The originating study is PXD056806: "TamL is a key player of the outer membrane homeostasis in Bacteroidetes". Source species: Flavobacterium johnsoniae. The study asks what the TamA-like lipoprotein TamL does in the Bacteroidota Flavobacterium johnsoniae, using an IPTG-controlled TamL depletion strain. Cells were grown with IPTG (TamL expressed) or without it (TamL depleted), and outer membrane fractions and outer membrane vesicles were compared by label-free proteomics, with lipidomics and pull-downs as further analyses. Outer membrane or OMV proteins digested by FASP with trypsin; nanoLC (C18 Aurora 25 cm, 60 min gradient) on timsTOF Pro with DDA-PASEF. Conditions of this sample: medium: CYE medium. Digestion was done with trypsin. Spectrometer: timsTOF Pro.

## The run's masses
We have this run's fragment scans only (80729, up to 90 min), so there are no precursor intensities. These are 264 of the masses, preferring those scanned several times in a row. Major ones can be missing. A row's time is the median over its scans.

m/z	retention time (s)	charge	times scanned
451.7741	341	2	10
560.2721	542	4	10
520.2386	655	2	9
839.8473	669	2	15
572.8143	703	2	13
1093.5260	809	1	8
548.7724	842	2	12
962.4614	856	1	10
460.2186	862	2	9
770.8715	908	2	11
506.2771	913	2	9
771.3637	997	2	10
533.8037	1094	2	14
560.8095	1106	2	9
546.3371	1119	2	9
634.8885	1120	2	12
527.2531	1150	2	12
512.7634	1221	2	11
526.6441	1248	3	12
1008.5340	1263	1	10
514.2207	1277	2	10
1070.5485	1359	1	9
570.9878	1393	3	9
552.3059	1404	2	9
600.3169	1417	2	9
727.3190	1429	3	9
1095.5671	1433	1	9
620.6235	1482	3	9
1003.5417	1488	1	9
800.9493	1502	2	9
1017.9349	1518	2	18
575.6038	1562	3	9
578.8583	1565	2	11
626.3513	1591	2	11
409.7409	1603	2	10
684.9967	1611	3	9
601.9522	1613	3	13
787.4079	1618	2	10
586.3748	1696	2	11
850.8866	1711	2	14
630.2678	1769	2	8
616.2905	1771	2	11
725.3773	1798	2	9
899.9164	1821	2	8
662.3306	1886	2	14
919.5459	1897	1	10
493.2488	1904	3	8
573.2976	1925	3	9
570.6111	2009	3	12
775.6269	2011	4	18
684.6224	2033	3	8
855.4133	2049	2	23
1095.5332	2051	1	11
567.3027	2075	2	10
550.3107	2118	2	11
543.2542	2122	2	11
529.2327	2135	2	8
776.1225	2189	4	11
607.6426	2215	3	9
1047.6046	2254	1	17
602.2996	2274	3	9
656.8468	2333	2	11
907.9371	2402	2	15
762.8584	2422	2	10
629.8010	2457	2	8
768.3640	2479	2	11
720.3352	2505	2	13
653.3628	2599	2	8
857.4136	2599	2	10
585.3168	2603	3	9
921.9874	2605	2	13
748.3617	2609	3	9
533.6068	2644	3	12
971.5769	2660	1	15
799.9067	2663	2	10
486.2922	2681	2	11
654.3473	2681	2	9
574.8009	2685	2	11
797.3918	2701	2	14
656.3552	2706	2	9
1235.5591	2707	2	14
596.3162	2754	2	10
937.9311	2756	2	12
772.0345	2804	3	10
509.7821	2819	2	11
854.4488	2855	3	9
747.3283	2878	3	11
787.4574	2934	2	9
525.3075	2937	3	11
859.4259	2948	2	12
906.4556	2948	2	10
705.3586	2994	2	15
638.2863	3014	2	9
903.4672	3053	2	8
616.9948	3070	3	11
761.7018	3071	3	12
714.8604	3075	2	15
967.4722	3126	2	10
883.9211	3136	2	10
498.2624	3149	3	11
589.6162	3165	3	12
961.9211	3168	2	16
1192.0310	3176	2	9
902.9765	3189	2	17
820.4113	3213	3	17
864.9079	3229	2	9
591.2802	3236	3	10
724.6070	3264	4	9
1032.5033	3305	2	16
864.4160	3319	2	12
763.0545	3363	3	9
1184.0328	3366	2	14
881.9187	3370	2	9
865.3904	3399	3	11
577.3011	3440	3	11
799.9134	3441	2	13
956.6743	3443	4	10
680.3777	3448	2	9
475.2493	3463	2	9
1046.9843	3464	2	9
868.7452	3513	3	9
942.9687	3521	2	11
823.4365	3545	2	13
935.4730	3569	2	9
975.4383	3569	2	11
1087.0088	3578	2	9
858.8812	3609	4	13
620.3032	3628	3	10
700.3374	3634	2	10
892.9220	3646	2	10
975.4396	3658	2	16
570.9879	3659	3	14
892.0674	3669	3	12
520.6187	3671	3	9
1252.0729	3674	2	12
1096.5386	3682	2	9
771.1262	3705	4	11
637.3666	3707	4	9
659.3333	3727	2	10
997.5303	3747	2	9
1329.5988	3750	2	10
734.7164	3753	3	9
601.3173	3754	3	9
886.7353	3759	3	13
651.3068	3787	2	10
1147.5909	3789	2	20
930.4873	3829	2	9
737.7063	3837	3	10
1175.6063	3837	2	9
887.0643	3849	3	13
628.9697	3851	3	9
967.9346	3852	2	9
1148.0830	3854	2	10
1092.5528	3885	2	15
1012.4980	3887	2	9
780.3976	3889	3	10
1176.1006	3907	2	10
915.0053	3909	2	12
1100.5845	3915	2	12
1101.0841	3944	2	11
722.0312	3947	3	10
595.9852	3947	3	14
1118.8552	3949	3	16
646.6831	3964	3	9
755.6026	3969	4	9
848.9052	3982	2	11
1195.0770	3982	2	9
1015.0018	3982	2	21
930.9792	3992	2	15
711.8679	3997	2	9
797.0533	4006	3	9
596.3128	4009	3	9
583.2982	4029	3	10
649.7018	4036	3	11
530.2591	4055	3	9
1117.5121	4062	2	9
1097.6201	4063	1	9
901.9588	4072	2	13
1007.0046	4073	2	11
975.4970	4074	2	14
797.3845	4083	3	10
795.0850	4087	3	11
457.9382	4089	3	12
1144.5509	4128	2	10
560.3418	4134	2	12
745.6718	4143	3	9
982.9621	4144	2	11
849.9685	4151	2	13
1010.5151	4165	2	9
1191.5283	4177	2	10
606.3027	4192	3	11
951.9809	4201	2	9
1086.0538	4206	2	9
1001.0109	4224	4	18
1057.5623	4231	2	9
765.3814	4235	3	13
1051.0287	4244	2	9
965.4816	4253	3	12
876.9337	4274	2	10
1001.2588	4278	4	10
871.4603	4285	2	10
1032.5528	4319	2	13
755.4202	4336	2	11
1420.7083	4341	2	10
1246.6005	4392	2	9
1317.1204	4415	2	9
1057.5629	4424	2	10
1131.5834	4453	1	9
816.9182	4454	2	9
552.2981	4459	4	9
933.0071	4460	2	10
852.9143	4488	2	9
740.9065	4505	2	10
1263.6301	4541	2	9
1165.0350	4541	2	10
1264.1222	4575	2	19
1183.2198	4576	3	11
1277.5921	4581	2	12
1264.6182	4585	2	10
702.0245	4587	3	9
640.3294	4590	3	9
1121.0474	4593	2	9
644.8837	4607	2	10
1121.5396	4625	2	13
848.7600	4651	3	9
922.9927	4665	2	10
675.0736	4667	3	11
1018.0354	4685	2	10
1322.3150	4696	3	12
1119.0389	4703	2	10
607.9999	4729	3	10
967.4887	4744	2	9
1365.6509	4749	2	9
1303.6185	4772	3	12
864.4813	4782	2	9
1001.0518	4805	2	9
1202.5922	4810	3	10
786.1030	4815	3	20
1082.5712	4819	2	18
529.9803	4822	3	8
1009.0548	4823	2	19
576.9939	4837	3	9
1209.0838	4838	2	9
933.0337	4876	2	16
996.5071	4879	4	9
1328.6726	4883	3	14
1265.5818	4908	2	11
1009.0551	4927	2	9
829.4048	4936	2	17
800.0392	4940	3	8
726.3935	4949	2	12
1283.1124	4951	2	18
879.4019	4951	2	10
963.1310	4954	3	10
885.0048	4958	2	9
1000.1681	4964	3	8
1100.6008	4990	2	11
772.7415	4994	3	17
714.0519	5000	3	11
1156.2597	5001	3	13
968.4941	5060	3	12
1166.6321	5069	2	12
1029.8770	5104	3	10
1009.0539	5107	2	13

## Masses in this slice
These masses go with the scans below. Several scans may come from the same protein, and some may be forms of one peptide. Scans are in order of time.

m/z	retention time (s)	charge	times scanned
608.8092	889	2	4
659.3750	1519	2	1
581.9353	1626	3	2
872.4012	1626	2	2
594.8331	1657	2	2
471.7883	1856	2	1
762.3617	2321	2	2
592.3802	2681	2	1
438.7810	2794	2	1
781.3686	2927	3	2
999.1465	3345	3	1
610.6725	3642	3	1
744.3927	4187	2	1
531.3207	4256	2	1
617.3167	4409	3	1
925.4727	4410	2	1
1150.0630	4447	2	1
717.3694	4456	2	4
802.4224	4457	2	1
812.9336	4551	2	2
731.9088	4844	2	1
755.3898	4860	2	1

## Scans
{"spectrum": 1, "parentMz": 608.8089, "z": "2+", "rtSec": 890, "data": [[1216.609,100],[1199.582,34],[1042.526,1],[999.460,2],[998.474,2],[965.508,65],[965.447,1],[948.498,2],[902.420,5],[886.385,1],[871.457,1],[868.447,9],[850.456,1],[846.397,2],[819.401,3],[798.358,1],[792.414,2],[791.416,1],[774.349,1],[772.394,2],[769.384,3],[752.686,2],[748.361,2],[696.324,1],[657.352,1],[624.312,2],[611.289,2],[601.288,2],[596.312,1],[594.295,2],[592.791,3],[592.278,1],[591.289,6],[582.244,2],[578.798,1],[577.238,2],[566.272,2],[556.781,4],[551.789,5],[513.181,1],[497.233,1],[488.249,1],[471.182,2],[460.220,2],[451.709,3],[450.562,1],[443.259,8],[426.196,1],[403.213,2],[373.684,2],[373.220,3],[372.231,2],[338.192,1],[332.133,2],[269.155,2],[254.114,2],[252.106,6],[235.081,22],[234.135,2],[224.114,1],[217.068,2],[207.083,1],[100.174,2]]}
Annotated peaks: y4 = 372.231 | y5 +A = 443.259 | y7 +YY = 769.384 | y8 +V = 868.447 | y9 +P = 965.508 | y10++ +H = 551.789 | b2 +NH = 252.106 | b5 +PVY = 611.289 | b6 +Y = 774.349 | b8 +AG = 902.420 | b8++ = 451.709 | b9 +P = 999.460 | y9-NH3 = 948.498 | b2-NH3 = 235.081 | b3-NH3 = 332.133 | a2 = 224.114 | precursor = 1216.609 | int(VYYA) = 497.233
Call: NHPVYYAGPAK
Probability correct: 0.99
Alternatives: none found
From: Fumarate hydratase class I (SAMN05444388_10878, A0A1M5RAY2)

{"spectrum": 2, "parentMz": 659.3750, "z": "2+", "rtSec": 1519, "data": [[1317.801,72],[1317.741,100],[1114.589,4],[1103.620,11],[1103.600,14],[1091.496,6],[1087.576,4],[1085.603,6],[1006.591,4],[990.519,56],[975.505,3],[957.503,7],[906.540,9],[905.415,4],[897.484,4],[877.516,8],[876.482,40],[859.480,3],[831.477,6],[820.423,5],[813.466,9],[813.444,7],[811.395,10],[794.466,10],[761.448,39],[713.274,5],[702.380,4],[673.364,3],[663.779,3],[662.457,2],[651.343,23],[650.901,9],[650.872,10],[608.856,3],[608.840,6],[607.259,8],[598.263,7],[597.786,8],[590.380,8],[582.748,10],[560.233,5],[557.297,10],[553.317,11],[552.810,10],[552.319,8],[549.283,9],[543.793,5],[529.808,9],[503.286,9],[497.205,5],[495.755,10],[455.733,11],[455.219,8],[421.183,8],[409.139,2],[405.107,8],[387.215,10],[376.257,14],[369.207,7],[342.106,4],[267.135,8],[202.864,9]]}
Annotated peaks: y3 +TKK = 376.257 | y5 +TI = 590.380 | y7 +GN = 761.448 | y8 +N[Deamidated] = 876.482 | y9 +N = 990.519 | y9++ = 495.755 | y10 +L = 1103.600 | y11++ +I = 608.856 | b5 = 557.297 | y10-H2O = 1085.603 | y10-NH3++ = 543.793 | b8-H2O = 811.395 | precursor = 1317.741
Call: TILNN[Deamidated]GNTITKK
Probability correct: 0.99
Alternatives: none found
From: T9SS type A sorting domain-containing protein (Fjoh_3108, A5FF99)

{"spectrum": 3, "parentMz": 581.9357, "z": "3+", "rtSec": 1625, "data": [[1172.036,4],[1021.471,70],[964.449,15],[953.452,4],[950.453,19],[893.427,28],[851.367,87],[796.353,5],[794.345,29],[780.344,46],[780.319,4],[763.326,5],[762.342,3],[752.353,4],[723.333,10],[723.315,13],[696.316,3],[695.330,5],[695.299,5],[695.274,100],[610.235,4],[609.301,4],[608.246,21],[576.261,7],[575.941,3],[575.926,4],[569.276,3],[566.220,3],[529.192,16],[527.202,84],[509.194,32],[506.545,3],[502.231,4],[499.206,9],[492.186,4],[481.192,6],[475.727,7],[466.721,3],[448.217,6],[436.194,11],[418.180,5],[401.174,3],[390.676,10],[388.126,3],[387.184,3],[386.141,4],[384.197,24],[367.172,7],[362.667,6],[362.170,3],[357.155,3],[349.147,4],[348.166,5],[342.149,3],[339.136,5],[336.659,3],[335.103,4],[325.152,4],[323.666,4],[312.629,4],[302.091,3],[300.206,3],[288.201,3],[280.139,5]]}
Annotated peaks: y4 = 448.217 | y5 +C[Carbamidomethyl] = 608.246 | y6 +S = 695.274 | y7 +V = 794.345 | y8 +G = 851.367 | y9 +L = 964.449 | y10 +G = 1021.471 | y12++ +PV = 609.301 | b3 +HAA = 280.139 | b4 +S = 367.172 | b5 +C[Carbamidomethyl] = 527.202 | b6++ +P = 312.629 | b7++ +V = 362.170 | b8 +G = 780.344 | b8++ = 390.676 | b9 +L = 893.427 | b10 +G = 950.453 | b10++ = 475.727 | y6-H2O++ = 339.136 | y10-H2O++ = 502.231 | b5-H2O = 509.194 | b8-H2O = 762.342 | b10-H2O++ = 466.721 | a5 = 499.206 | a8 = 752.353 | precursor-H2O+++ = 575.926 | precursor-NH3+++ = 576.261 | int(SC[Carbamidomethyl]S) = 335.103
Call: HAASC[Carbamidomethyl]PVGLGVSC[Carbamidomethyl]SADR
Probability correct: 0.99
Alternatives: none found
From: Fumarate hydratase class I (SAMN05444388_10878, A0A1M5RAY2)

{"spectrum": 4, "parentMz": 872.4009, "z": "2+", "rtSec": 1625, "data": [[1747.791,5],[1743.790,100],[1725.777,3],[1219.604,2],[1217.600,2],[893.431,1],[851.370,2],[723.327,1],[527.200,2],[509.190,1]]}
Same neutral mass as scan 3, at another charge and at about the same time. Shared peaks include scan 3's b5, b9 and y8.
Annotated peaks: y8 = 851.370 | y12 = 1217.600 | b5 = 527.200 | b7 +PV = 723.327 | b9 +GL = 893.431 | b5-H2O = 509.190 | precursor = 1743.790
Call: HAASC[Carbamidomethyl]PVGLGVSC[Carbamidomethyl]SADR
Probability correct: 0.60
Alternatives: anything else (prob. 0.40)
From: Fumarate hydratase class I (SAMN05444388_10878, A0A1M5RAY2), if the peptide is right

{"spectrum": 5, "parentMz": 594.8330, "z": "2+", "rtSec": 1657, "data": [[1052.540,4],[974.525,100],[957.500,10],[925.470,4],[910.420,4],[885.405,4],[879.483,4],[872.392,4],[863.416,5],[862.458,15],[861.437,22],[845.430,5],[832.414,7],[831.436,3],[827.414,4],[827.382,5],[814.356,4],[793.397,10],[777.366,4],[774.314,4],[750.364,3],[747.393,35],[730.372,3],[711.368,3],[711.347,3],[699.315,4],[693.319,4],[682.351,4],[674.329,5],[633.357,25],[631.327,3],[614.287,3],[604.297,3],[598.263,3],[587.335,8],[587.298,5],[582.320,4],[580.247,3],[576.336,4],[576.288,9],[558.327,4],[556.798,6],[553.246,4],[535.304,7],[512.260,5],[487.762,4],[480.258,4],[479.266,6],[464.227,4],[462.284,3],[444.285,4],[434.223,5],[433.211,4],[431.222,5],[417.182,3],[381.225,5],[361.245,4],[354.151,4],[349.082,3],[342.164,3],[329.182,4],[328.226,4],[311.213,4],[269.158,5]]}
Relative to scan 2, the neutral mass is about 129.08 Da lighter. Shifted by that mass, divided by the ion's charge: that scan's y8 to 747.393 (y7 here), y9 to 861.437 (y8 here), y9++ to 431.222 (y8++ here), y10 to 974.525 (y9 here).
Annotated peaks: y3 +ITK = 361.245 | y4 +T = 462.284 | y5 +N = 576.336 | y6 +G = 633.357 | y7 +N = 747.393 | y8 +N = 861.437 | y8++ = 431.222 | y9 +L = 974.525 | y9++ = 487.762 | b3 +TIL = 328.226 | y4-H2O = 444.285 | y5-H2O = 558.327 | y7-NH3 = 730.372 | y9-NH3 = 957.500 | y10-H2O++ = 535.304 | int(NTI) = 329.182
Call: TILNNGNTITK
Probability correct: 0.99
Alternatives: none found
From: T9SS type A sorting domain-containing protein (Fjoh_3108, A5FF99)

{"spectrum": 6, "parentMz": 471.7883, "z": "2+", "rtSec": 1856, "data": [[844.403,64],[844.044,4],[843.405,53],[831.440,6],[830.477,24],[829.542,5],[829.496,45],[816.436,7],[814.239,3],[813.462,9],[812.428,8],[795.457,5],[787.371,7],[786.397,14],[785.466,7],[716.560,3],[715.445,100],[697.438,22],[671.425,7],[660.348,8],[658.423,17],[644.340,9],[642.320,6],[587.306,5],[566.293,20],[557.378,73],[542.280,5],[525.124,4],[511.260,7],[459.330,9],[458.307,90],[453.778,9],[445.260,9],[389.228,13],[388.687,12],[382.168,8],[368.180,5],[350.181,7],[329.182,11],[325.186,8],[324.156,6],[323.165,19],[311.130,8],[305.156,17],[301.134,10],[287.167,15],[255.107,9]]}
Annotated peaks: y4 = 458.307 | y5 +V = 557.378 | y6 +T = 658.423 | y7 +G = 715.445 | y8 +N = 829.496
Call: LNGTVIVAR
Probability correct: 0.99
Alternatives: none found
From: Fumarate hydratase class I (SAMN05444388_10878, A0A1M5RAY2)

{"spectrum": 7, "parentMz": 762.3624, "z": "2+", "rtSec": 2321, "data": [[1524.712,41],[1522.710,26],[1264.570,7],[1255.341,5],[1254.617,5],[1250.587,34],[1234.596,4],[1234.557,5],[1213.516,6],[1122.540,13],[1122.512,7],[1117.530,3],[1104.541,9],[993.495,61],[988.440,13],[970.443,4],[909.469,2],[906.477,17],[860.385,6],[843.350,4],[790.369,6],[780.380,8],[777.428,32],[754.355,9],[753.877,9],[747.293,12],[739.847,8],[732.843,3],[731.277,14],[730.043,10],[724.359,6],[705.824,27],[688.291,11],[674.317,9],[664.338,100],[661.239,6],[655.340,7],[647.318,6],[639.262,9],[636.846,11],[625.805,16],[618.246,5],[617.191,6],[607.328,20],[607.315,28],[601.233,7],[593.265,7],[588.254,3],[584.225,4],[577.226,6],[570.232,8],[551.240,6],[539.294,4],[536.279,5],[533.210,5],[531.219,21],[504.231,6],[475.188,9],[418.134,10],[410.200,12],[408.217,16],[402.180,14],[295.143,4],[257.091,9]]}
Annotated peaks: y4 = 408.217 | y5 +Q = 536.279 | y6 +A = 607.315 | y7 +G = 664.338 | y8 +I = 777.428 | y9 +E = 906.477 | y10 +S = 993.495 | y11 +E = 1122.540 | y12 +Q = 1250.587 | y12++ = 625.805 | y13++ +C[Carbamidomethyl] = 705.824 | b3 +IC[Carbamidomethyl]Q = 402.180 | b4 +E = 531.219 | b5 +S = 618.246 | b6 +E = 747.293 | b7 +I = 860.385 | b9 +GA = 988.440 | y7-NH3 = 647.318 | y11-H2O = 1104.541 | b5-NH3 = 601.233 | b7-NH3 = 843.350 | b9-H2O = 970.443 | int(C[Carbamidomethyl]QE) = 418.134
Call: IC[Carbamidomethyl]QESEIGAQFGGK
Probability correct: 0.99
Alternatives: none found
From: Fumarate hydratase class I (SAMN05444388_10878, A0A1M5RAY2)

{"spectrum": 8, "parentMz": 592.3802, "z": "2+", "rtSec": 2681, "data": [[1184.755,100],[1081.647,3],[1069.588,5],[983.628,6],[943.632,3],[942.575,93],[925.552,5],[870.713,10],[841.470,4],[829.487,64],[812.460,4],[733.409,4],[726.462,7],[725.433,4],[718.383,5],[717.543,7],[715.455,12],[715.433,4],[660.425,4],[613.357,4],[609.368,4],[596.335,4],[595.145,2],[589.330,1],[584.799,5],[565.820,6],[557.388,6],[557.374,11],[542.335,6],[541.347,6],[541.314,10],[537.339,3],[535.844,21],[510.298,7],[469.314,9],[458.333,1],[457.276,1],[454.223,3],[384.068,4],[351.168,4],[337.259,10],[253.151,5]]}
Relative to scan 6, the neutral mass is about 241.18 Da heavier. The peaks in common include scan 6's y5, y7 and y8.
Annotated peaks: y5 = 557.374 | y7 +GT = 715.455 | y8 +N = 829.487 | y9 +L = 942.575 | y10++ +K = 535.844 | b4 = 469.314 | b7 +GTV = 726.462 | y8-NH3 = 812.460 | y9-NH3 = 925.552 | b3-H2O = 337.259 | b6-H2O = 609.368
Call: LKLNGTVIVAR
Probability correct: 0.99
Alternatives: none found
From: Fumarate hydratase class I (SAMN05444388_10878, A0A1M5RAY2)

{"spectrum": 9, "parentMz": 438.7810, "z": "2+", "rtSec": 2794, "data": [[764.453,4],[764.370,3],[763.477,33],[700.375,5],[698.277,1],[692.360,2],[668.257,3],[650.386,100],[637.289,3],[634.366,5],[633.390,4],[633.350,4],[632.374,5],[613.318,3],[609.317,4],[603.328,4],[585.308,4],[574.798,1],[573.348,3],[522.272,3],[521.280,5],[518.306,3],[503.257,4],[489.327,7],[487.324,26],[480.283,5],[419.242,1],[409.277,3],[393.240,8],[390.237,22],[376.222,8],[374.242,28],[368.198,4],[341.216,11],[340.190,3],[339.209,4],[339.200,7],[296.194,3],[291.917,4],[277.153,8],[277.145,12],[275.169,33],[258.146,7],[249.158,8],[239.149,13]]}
Annotated peaks: y2 +QK = 275.169 | y3 +V = 374.242 | y4 +I = 487.324 | y5 +Y = 650.386 | y6 +L = 763.477 | b3 +LLY = 390.237 | y2-NH3 = 258.146 | y5-NH3 = 633.350 | int(LY-CO) = 249.158 | int(LY) = 277.153 | int(IVQ) = 341.216 | int(YIV) = 376.222
Call: LLYIVQK
Probability correct: 0.99
Alternatives: none found
From: T9SS type A sorting domain-containing protein (Fjoh_3108, A5FF99)

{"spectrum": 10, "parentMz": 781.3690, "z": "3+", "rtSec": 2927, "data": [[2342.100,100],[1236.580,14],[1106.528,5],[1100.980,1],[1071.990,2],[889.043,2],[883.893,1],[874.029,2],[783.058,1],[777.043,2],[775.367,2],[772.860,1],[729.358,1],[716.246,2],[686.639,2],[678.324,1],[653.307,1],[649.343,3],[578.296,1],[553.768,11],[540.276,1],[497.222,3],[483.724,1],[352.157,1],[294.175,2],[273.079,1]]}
Annotated peaks: y6 = 649.343 | y12 = 1236.580 | y20++ = 1071.990 | b6 = 578.296 | b9++ +YDH = 497.222 | b10 +L = 1106.528 | b10++ = 553.768 | b15-H2O++ = 772.860 | precursor-H2O+++ = 775.367 | precursor = 2342.100
Call: KASAGYYDHLPTSGNMAGQAFR
Probability correct: 0.60
Alternatives: anything else (prob. 0.40)
From: Fumarate hydratase class I (SAMN05444388_10878, A0A1M5RAY2), if the peptide is right

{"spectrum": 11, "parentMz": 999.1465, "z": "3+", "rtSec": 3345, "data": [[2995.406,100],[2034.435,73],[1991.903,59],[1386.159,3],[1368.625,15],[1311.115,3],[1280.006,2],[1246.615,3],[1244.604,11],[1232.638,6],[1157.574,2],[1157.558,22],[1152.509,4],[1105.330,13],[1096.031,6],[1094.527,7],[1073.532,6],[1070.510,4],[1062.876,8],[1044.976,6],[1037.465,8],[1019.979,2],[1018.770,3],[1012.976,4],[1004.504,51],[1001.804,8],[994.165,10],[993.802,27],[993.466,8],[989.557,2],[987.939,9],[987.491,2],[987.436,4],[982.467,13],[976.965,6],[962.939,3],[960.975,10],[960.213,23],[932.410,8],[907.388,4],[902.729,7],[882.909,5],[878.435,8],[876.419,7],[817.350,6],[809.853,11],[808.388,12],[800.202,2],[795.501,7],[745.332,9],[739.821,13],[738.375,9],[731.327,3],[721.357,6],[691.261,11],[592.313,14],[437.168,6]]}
Annotated peaks: y5 = 592.313 | y6 +E = 721.357 | y7 +S = 808.388 | y9 +PV = 1004.504 | y15++ = 876.419 | b11 = 1157.558 | b12 +S = 1244.604 | b16++ = 882.909 | b18 +NL = 1991.903 | b19++ +P = 1044.976 | b20++ +V = 1094.527 | y9-NH3 = 987.491 | b15-NH3++ = 809.853 | b18-H2O++ = 987.436 | b18-NH3++ = 987.939 | precursor-NH3+++ = 993.466 | precursor = 2995.406 | precursor-NH3+++ 13C = 993.802
Call: IIDGDKQANMASYNNENLPVSETMVNK
Probability correct: 0.90
Alternatives: none found
From: Peptidase family S33 (Fjoh_1717, A5FJ69)

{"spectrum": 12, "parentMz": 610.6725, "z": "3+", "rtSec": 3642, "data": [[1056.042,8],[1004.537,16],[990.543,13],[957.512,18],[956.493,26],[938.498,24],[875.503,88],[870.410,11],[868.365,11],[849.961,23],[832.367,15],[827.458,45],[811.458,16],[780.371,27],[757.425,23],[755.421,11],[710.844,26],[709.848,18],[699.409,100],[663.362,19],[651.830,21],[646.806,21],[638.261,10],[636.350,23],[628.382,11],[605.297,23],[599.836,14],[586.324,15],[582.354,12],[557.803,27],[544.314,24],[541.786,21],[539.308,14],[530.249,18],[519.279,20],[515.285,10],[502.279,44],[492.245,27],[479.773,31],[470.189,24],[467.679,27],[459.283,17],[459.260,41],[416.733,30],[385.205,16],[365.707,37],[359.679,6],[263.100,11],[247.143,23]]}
Annotated peaks: y5 = 586.324 | y6 +L = 699.409 | y7 +Q = 827.458 | b5 = 515.285 | b9++ = 502.279 | y8-H2O = 938.498 | y15-H2O++ = 849.961 | b7-H2O = 757.425 | b10-NH3++ = 557.803
Call: ITKDGIFVEQLEVNPK
Probability correct: 0.90
Alternatives: none found
From: Fumarate hydratase class I (SAMN05444388_10878, A0A1M5RAY2)

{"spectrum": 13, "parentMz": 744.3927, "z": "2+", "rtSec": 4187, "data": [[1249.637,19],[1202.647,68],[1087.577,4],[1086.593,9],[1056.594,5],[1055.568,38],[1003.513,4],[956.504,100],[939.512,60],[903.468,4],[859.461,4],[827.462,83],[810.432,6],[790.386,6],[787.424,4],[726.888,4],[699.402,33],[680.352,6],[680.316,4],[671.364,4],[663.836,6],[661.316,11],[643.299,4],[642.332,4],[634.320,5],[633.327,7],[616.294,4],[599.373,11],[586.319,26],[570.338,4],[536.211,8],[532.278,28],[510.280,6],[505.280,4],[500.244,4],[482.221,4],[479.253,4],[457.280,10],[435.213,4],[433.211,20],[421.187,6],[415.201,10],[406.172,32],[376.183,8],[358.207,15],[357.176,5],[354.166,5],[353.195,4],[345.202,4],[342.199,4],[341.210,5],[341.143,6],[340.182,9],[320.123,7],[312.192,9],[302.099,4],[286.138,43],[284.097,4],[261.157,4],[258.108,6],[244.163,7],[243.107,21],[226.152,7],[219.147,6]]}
Against scan 12, this peptide measures about 342.22 Da lighter. Shared peaks include that scan's y5, y6 and y7.
Annotated peaks: y2 +PK = 244.163 | y3 +N = 358.207 | y4 +V = 457.280 | y5 +E = 586.319 | y6 +L = 699.402 | y7 +Q = 827.462 | y8 +E = 956.504 | y9 +V = 1055.568 | y10 +F = 1202.647 | b3 +DGI = 286.138 | b4 +F = 433.211 | b5 +V = 532.278 | b6 +E = 661.316 | y7-NH3 = 810.432 | b4-H2O = 415.201 | b6-H2O = 643.299 | a6 = 633.327 | int(EQ) = 258.108 | int(LEV) = 342.199 | int(VEQ) = 357.176 | int(FVE) = 376.183
Call: DGIFVEQLEVNPK
Probability correct: 0.99
Alternatives: none found
From: Fumarate hydratase class I (SAMN05444388_10878, A0A1M5RAY2)

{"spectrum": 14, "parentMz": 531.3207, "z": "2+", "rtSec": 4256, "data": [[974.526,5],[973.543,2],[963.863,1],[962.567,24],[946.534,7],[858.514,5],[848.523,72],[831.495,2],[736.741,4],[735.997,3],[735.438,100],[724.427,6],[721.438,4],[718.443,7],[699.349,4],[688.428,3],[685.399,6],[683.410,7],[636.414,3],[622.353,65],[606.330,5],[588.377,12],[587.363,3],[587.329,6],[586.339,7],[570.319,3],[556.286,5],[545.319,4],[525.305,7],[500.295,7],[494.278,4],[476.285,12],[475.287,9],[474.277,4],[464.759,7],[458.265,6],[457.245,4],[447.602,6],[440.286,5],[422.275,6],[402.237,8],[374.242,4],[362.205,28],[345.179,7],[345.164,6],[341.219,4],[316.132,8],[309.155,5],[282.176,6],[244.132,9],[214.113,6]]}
Annotated peaks: y3 +TNK = 362.205 | y4 +L = 475.287 | y5 +F = 622.353 | y6 +L = 735.438 | y7 +I = 848.523 | y8 +N = 962.567 | b4 = 440.286 | y2-NH3 = 244.132 | y3-NH3 = 345.179 | y4-NH3 = 458.265 | y7-NH3 = 831.495 | b4-H2O = 422.275 | b6-NH3 = 683.410 | int(NIL) = 341.219 | int(ILF) = 374.242
Call: VNILFLTNK
Probability correct: 0.99
Alternatives: none found
From: Transcriptional regulator, GntR family (SAMN05444388_11287, A0A1M6Z887)

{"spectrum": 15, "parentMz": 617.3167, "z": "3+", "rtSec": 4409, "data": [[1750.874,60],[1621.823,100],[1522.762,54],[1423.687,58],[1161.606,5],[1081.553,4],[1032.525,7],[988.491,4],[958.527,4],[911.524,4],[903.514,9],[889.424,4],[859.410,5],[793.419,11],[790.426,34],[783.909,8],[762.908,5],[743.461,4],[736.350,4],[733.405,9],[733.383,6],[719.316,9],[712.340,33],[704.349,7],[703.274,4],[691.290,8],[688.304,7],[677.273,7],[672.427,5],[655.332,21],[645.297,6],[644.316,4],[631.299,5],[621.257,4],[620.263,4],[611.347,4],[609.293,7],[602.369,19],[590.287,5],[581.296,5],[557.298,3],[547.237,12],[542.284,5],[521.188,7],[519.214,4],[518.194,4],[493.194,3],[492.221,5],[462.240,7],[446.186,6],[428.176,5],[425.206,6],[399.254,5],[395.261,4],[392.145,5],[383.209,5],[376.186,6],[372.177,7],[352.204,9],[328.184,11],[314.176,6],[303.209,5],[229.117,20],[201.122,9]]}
Annotated peaks: y2 +RK = 303.209 | y5 +EAV = 602.369 | y6 +M = 733.405 | y7 +G = 790.426 | y8 +L = 903.514 | y10 +EE = 1161.606 | y10++ = 581.296 | y12 +DF = 1423.687 | y12++ = 712.340 | y13 +V = 1522.762 | y14 +V = 1621.823 | y15 +E = 1750.874 | b2 +VE = 229.117 | b3 +V = 328.184 | b5 +VD = 542.284 | a2 = 201.122 | int(EEL) = 372.177 | int(DFE) = 392.145 | int(DFEE) = 521.188
Call: VEVVDFEELGMEAVRK
Probability correct: 0.99
Alternatives: none found
From: Fumarate hydratase class I (SAMN05444388_10878, A0A1M5RAY2)

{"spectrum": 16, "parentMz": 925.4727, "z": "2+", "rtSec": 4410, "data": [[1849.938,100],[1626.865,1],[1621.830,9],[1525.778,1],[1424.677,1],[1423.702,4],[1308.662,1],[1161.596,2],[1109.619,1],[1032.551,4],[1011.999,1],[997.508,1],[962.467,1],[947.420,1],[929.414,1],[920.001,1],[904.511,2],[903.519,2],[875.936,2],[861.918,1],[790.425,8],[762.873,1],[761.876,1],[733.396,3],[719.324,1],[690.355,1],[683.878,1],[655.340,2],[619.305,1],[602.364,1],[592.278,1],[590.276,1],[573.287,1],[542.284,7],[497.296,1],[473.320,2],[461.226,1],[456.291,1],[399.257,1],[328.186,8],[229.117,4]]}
Same neutral mass as scan 15, in a different charge state and at about the same time. Recurring here: scan 15's b5, y5, y6, y7, y8, y10, y12 and y14.
Annotated peaks: y4 = 473.320 | y5 +E = 602.364 | y6 +M = 733.396 | y7 +G = 790.425 | y8 +L = 903.519 | y9 +E = 1032.551 | y10 +E = 1161.596 | y11 +F = 1308.662 | y12 +D = 1423.702 | y13++ +V = 761.876 | y14 +V = 1621.830 | y15++ +E = 875.936 | b2 +VE = 229.117 | b3 +V = 328.186 | b5 +VD = 542.284 | b8 +FEE = 947.420 | y4-NH3 = 456.291 | b8-H2O = 929.414 | precursor = 1849.938
Call: VEVVDFEELGMEAVRK
Probability correct: 0.99
Alternatives: none found
From: Fumarate hydratase class I (SAMN05444388_10878, A0A1M5RAY2)

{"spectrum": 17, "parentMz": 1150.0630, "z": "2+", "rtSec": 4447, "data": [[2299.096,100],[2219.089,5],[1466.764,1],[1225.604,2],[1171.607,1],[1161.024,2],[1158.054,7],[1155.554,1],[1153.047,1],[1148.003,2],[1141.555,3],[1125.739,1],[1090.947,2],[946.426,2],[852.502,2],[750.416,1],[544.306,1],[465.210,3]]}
Annotated peaks: y13 = 1466.764 | b9 = 946.426 | precursor-NH3++ = 1141.555 | precursor = 2299.096
Call: SNITGDMNIAIDHVEGELTNR
Probability correct: 0.60
Alternatives: anything else (prob. 0.40)
From: T9SS type A sorting domain-containing protein (Fjoh_3108, A5FF99), if the peptide is right

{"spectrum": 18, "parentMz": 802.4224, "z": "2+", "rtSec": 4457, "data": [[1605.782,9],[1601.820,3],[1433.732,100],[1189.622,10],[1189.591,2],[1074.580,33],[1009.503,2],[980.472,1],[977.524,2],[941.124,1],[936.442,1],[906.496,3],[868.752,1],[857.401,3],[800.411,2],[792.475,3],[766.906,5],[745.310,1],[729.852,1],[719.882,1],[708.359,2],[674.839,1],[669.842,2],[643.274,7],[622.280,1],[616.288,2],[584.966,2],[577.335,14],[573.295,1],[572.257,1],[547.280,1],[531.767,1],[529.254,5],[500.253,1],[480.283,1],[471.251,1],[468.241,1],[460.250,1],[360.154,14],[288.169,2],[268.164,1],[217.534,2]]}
Annotated peaks: y4 = 480.283 | y5 +P = 577.335 | y8 +DTI = 906.496 | y9 +A = 977.524 | y10 +P = 1074.580 | y11 +D = 1189.622 | y13 +PF = 1433.732 | y14++ +V = 766.906 | b3 +AVP = 268.164 | y13-H2O++ = 708.359 | b10-H2O = 1009.503 | int(PFD) = 360.154 | int(PFDPAD) = 643.274
Call: AVPFDPADTIPLGYK
Probability correct: 0.99
Alternatives: none found
From: T9SS type A sorting domain-containing protein (Fjoh_3108, A5FF99)

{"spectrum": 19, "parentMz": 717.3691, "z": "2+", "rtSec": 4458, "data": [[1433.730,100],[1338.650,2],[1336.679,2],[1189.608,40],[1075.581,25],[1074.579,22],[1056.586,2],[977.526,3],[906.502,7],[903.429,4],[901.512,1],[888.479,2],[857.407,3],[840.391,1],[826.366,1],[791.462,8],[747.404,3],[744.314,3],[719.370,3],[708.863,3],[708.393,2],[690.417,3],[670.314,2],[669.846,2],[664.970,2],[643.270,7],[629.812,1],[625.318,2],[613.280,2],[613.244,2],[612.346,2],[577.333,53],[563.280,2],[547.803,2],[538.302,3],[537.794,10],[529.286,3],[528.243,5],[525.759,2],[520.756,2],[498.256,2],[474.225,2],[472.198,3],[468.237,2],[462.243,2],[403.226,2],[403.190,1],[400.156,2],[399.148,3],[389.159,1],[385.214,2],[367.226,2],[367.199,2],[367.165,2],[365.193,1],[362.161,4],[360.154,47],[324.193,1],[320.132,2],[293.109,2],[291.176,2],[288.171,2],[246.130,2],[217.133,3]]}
Against scan 18, the neutral mass is about 170.11 Da lighter. Shared peaks include scan 18's y5, y8, y9, y10 and y11.
Annotated peaks: y3 +GYK = 367.199 | y5 +PL = 577.333 | y6 +I = 690.417 | y7 +T = 791.462 | y8 +D = 906.502 | y9 +A = 977.526 | y10 +P = 1074.579 | y10++ = 537.794 | y11 +D = 1189.608 | y12 +F = 1336.679 | b3 +PFD = 360.154 | b5 +PA = 528.243 | b6 +D = 643.270 | b7 +T = 744.314 | b8 +I = 857.407 | y8-H2O = 888.479 | y10-NH3++ = 529.286 | a2 = 217.133 | precursor-NH3++ = 708.863 | precursor = 1433.730 | int(DPAD) = 399.148 | int(PADTI) = 498.256 | y10 13C = 1075.581
Call: PFDPADTIPLGYK
Probability correct: 0.99
Alternatives: none found
From: T9SS type A sorting domain-containing protein (Fjoh_3108, A5FF99)

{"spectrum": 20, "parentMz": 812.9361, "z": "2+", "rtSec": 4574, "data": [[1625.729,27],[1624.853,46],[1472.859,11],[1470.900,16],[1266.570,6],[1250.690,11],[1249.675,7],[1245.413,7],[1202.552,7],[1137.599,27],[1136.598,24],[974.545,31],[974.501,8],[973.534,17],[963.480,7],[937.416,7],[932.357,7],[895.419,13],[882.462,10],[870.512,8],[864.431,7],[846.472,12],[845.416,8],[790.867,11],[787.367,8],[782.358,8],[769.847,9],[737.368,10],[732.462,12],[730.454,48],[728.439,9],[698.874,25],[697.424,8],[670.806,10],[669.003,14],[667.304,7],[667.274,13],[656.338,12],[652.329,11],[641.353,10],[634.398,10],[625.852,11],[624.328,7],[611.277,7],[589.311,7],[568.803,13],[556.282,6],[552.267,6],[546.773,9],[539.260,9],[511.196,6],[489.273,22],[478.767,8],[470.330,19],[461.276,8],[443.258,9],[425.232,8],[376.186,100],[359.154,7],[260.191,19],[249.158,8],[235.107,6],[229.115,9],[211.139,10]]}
Annotated peaks: y4 = 470.330 | y6 +PY = 730.454 | y8 +QD = 973.534 | y9 +Y = 1136.598 | y9++ = 568.803 | y10 +I = 1249.675 | y11++ +F = 698.874 | b2 +ID = 229.115 | b3 +F = 376.186 | b4 +I = 489.273 | b5 +Y = 652.329 | b7 +QD = 895.419 | y8-NH3++ = 478.767 | a4 = 461.276 | precursor = 1624.853 | y9 13C = 1137.599
Call: IDFIYQDPYPILK
Probability correct: 0.99
Alternatives: none found
From: Fumarate hydratase class I (SAMN05444388_10878, A0A1M5RAY2)

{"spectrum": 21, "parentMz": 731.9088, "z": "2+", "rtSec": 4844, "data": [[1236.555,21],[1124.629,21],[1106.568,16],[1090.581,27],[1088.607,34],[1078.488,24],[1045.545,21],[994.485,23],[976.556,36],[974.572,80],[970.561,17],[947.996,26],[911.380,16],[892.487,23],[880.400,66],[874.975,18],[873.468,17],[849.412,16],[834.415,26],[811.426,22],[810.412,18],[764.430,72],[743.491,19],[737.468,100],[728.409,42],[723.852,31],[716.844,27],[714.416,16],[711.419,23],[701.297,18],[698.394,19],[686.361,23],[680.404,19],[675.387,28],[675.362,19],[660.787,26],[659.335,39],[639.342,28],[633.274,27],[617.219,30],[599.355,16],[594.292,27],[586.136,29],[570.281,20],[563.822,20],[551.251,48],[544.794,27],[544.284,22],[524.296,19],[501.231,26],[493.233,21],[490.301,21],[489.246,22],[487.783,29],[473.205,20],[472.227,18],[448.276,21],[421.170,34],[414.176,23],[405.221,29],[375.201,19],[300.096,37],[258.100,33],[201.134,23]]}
Annotated peaks: y6 = 764.430 | y8 +PL = 974.572 | y8++ = 487.783 | y9 +N = 1088.607 | y11++ +NF = 675.362 | b3 +INF = 375.201 | b4 +N = 489.246 | b7-NH3 = 810.412
Call: INFNPLQLFQTK
Probability correct: 0.90
Alternatives: none found
From: Fucose permease (SAMN05444388_101776, A0A1M6Q5J1)

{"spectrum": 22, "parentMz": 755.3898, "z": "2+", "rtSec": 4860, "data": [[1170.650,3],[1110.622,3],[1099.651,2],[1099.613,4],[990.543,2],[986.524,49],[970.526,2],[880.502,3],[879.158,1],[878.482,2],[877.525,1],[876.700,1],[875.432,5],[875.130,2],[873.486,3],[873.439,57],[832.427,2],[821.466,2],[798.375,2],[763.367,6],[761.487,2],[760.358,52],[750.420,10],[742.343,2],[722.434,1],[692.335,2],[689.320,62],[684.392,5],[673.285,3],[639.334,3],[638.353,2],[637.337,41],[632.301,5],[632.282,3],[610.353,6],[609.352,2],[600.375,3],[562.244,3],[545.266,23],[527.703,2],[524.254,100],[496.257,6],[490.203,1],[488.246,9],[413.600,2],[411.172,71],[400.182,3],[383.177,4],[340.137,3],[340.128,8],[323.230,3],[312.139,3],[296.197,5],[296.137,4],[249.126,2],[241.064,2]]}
Annotated peaks: y4 = 488.246 | y5 +G = 545.266 | y6 +S = 632.301 | y7 +G = 689.320 | y8 +A = 760.358 | y9 +I = 873.439 | y10 +I = 986.524 | y11 +L = 1099.613 | y12 +A = 1170.650 | b2 +C[Pyro-carbamidomethyl]P = 241.064 | b3 +V = 340.128 | b4 +A = 411.172 | b5 +L = 524.254 | b6 +I = 637.337 | b7 +I = 750.420 | b8 +A = 821.466 | b9 +G = 878.482 | y8-H2O = 742.343 | a3 = 312.139 | a4 = 383.177 | a5 = 496.257
Call: C[Pyro-carbamidomethyl]PVALIIAGSGPTDR
Probability correct: 0.35
Alternatives: C[Pyro-carbamidomethyl]PVALLIAGSGPTDR (prob. 0.35); anything else (prob. 0.30)
The sequence fits with Ile and with Leu.
From: Peptidase family S33 (Fjoh_1717, A5FJ69), if the peptide is right

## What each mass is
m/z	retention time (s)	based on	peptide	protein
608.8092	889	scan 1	NHPVYYAGPAK	Fumarate hydratase class I (A0A1M5RAY2)
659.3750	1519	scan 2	TILNN[Deamidated]GNTITKK	T9SS type A sorting domain-containing protein (A5FF99)
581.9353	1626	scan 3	HAASC[Carbamidomethyl]PVGLGVSC[Carbamidomethyl]SADR	Fumarate hydratase class I (A0A1M5RAY2)
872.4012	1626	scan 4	HAASC[Carbamidomethyl]PVGLGVSC[Carbamidomethyl]SADR (uncertain)	Fumarate hydratase class I (A0A1M5RAY2), if the peptide is right
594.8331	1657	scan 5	TILNNGNTITK	T9SS type A sorting domain-containing protein (A5FF99)
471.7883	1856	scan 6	LNGTVIVAR	Fumarate hydratase class I (A0A1M5RAY2)
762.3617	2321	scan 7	IC[Carbamidomethyl]QESEIGAQFGGK	Fumarate hydratase class I (A0A1M5RAY2)
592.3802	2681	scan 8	LKLNGTVIVAR	Fumarate hydratase class I (A0A1M5RAY2)
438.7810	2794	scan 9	LLYIVQK	T9SS type A sorting domain-containing protein (A5FF99)
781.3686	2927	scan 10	KASAGYYDHLPTSGNMAGQAFR (uncertain)	Fumarate hydratase class I (A0A1M5RAY2), if the peptide is right
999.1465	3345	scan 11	IIDGDKQANMASYNNENLPVSETMVNK	Peptidase family S33 (A5FJ69)
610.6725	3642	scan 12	ITKDGIFVEQLEVNPK	Fumarate hydratase class I (A0A1M5RAY2)
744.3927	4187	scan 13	DGIFVEQLEVNPK	Fumarate hydratase class I (A0A1M5RAY2)
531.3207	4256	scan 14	VNILFLTNK	Transcriptional regulator, GntR family (A0A1M6Z887)
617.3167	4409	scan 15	VEVVDFEELGMEAVRK	Fumarate hydratase class I (A0A1M5RAY2)
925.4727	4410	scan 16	VEVVDFEELGMEAVRK	Fumarate hydratase class I (A0A1M5RAY2)
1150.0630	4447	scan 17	SNITGDMNIAIDHVEGELTNR (uncertain)	T9SS type A sorting domain-containing protein (A5FF99), if the peptide is right
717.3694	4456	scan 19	PFDPADTIPLGYK	T9SS type A sorting domain-containing protein (A5FF99)
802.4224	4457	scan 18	AVPFDPADTIPLGYK	T9SS type A sorting domain-containing protein (A5FF99)
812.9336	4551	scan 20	IDFIYQDPYPILK	Fumarate hydratase class I (A0A1M5RAY2)
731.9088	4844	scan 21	INFNPLQLFQTK	Fucose permease (A0A1M6Q5J1)
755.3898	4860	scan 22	C[Pyro-carbamidomethyl]PVALIIAGSGPTDR (only a guess)	Peptidase family S33 (A5FJ69), if the peptide is right

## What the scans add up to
- Scans 1, 3, 6, 7, 8, 12, 13, 15, 16 and 20: 9 peptides of Fumarate hydratase class I (SAMN05444388_10878, A0A1M5RAY2). These scans cover residues 2-14, 277-290, 304-320, 326-341, 379-389, 412-422 and 496-511 of its 534 residues. Scans 4 and 10 may belong here too.
- Scans 2, 5, 9, 18 and 19: 5 peptides of T9SS type A sorting domain-containing protein (Fjoh_3108, A5FF99). These scans cover residues 116-130, 236-242 and 264-275 of its 278 residues. Scan 17 may belong here too.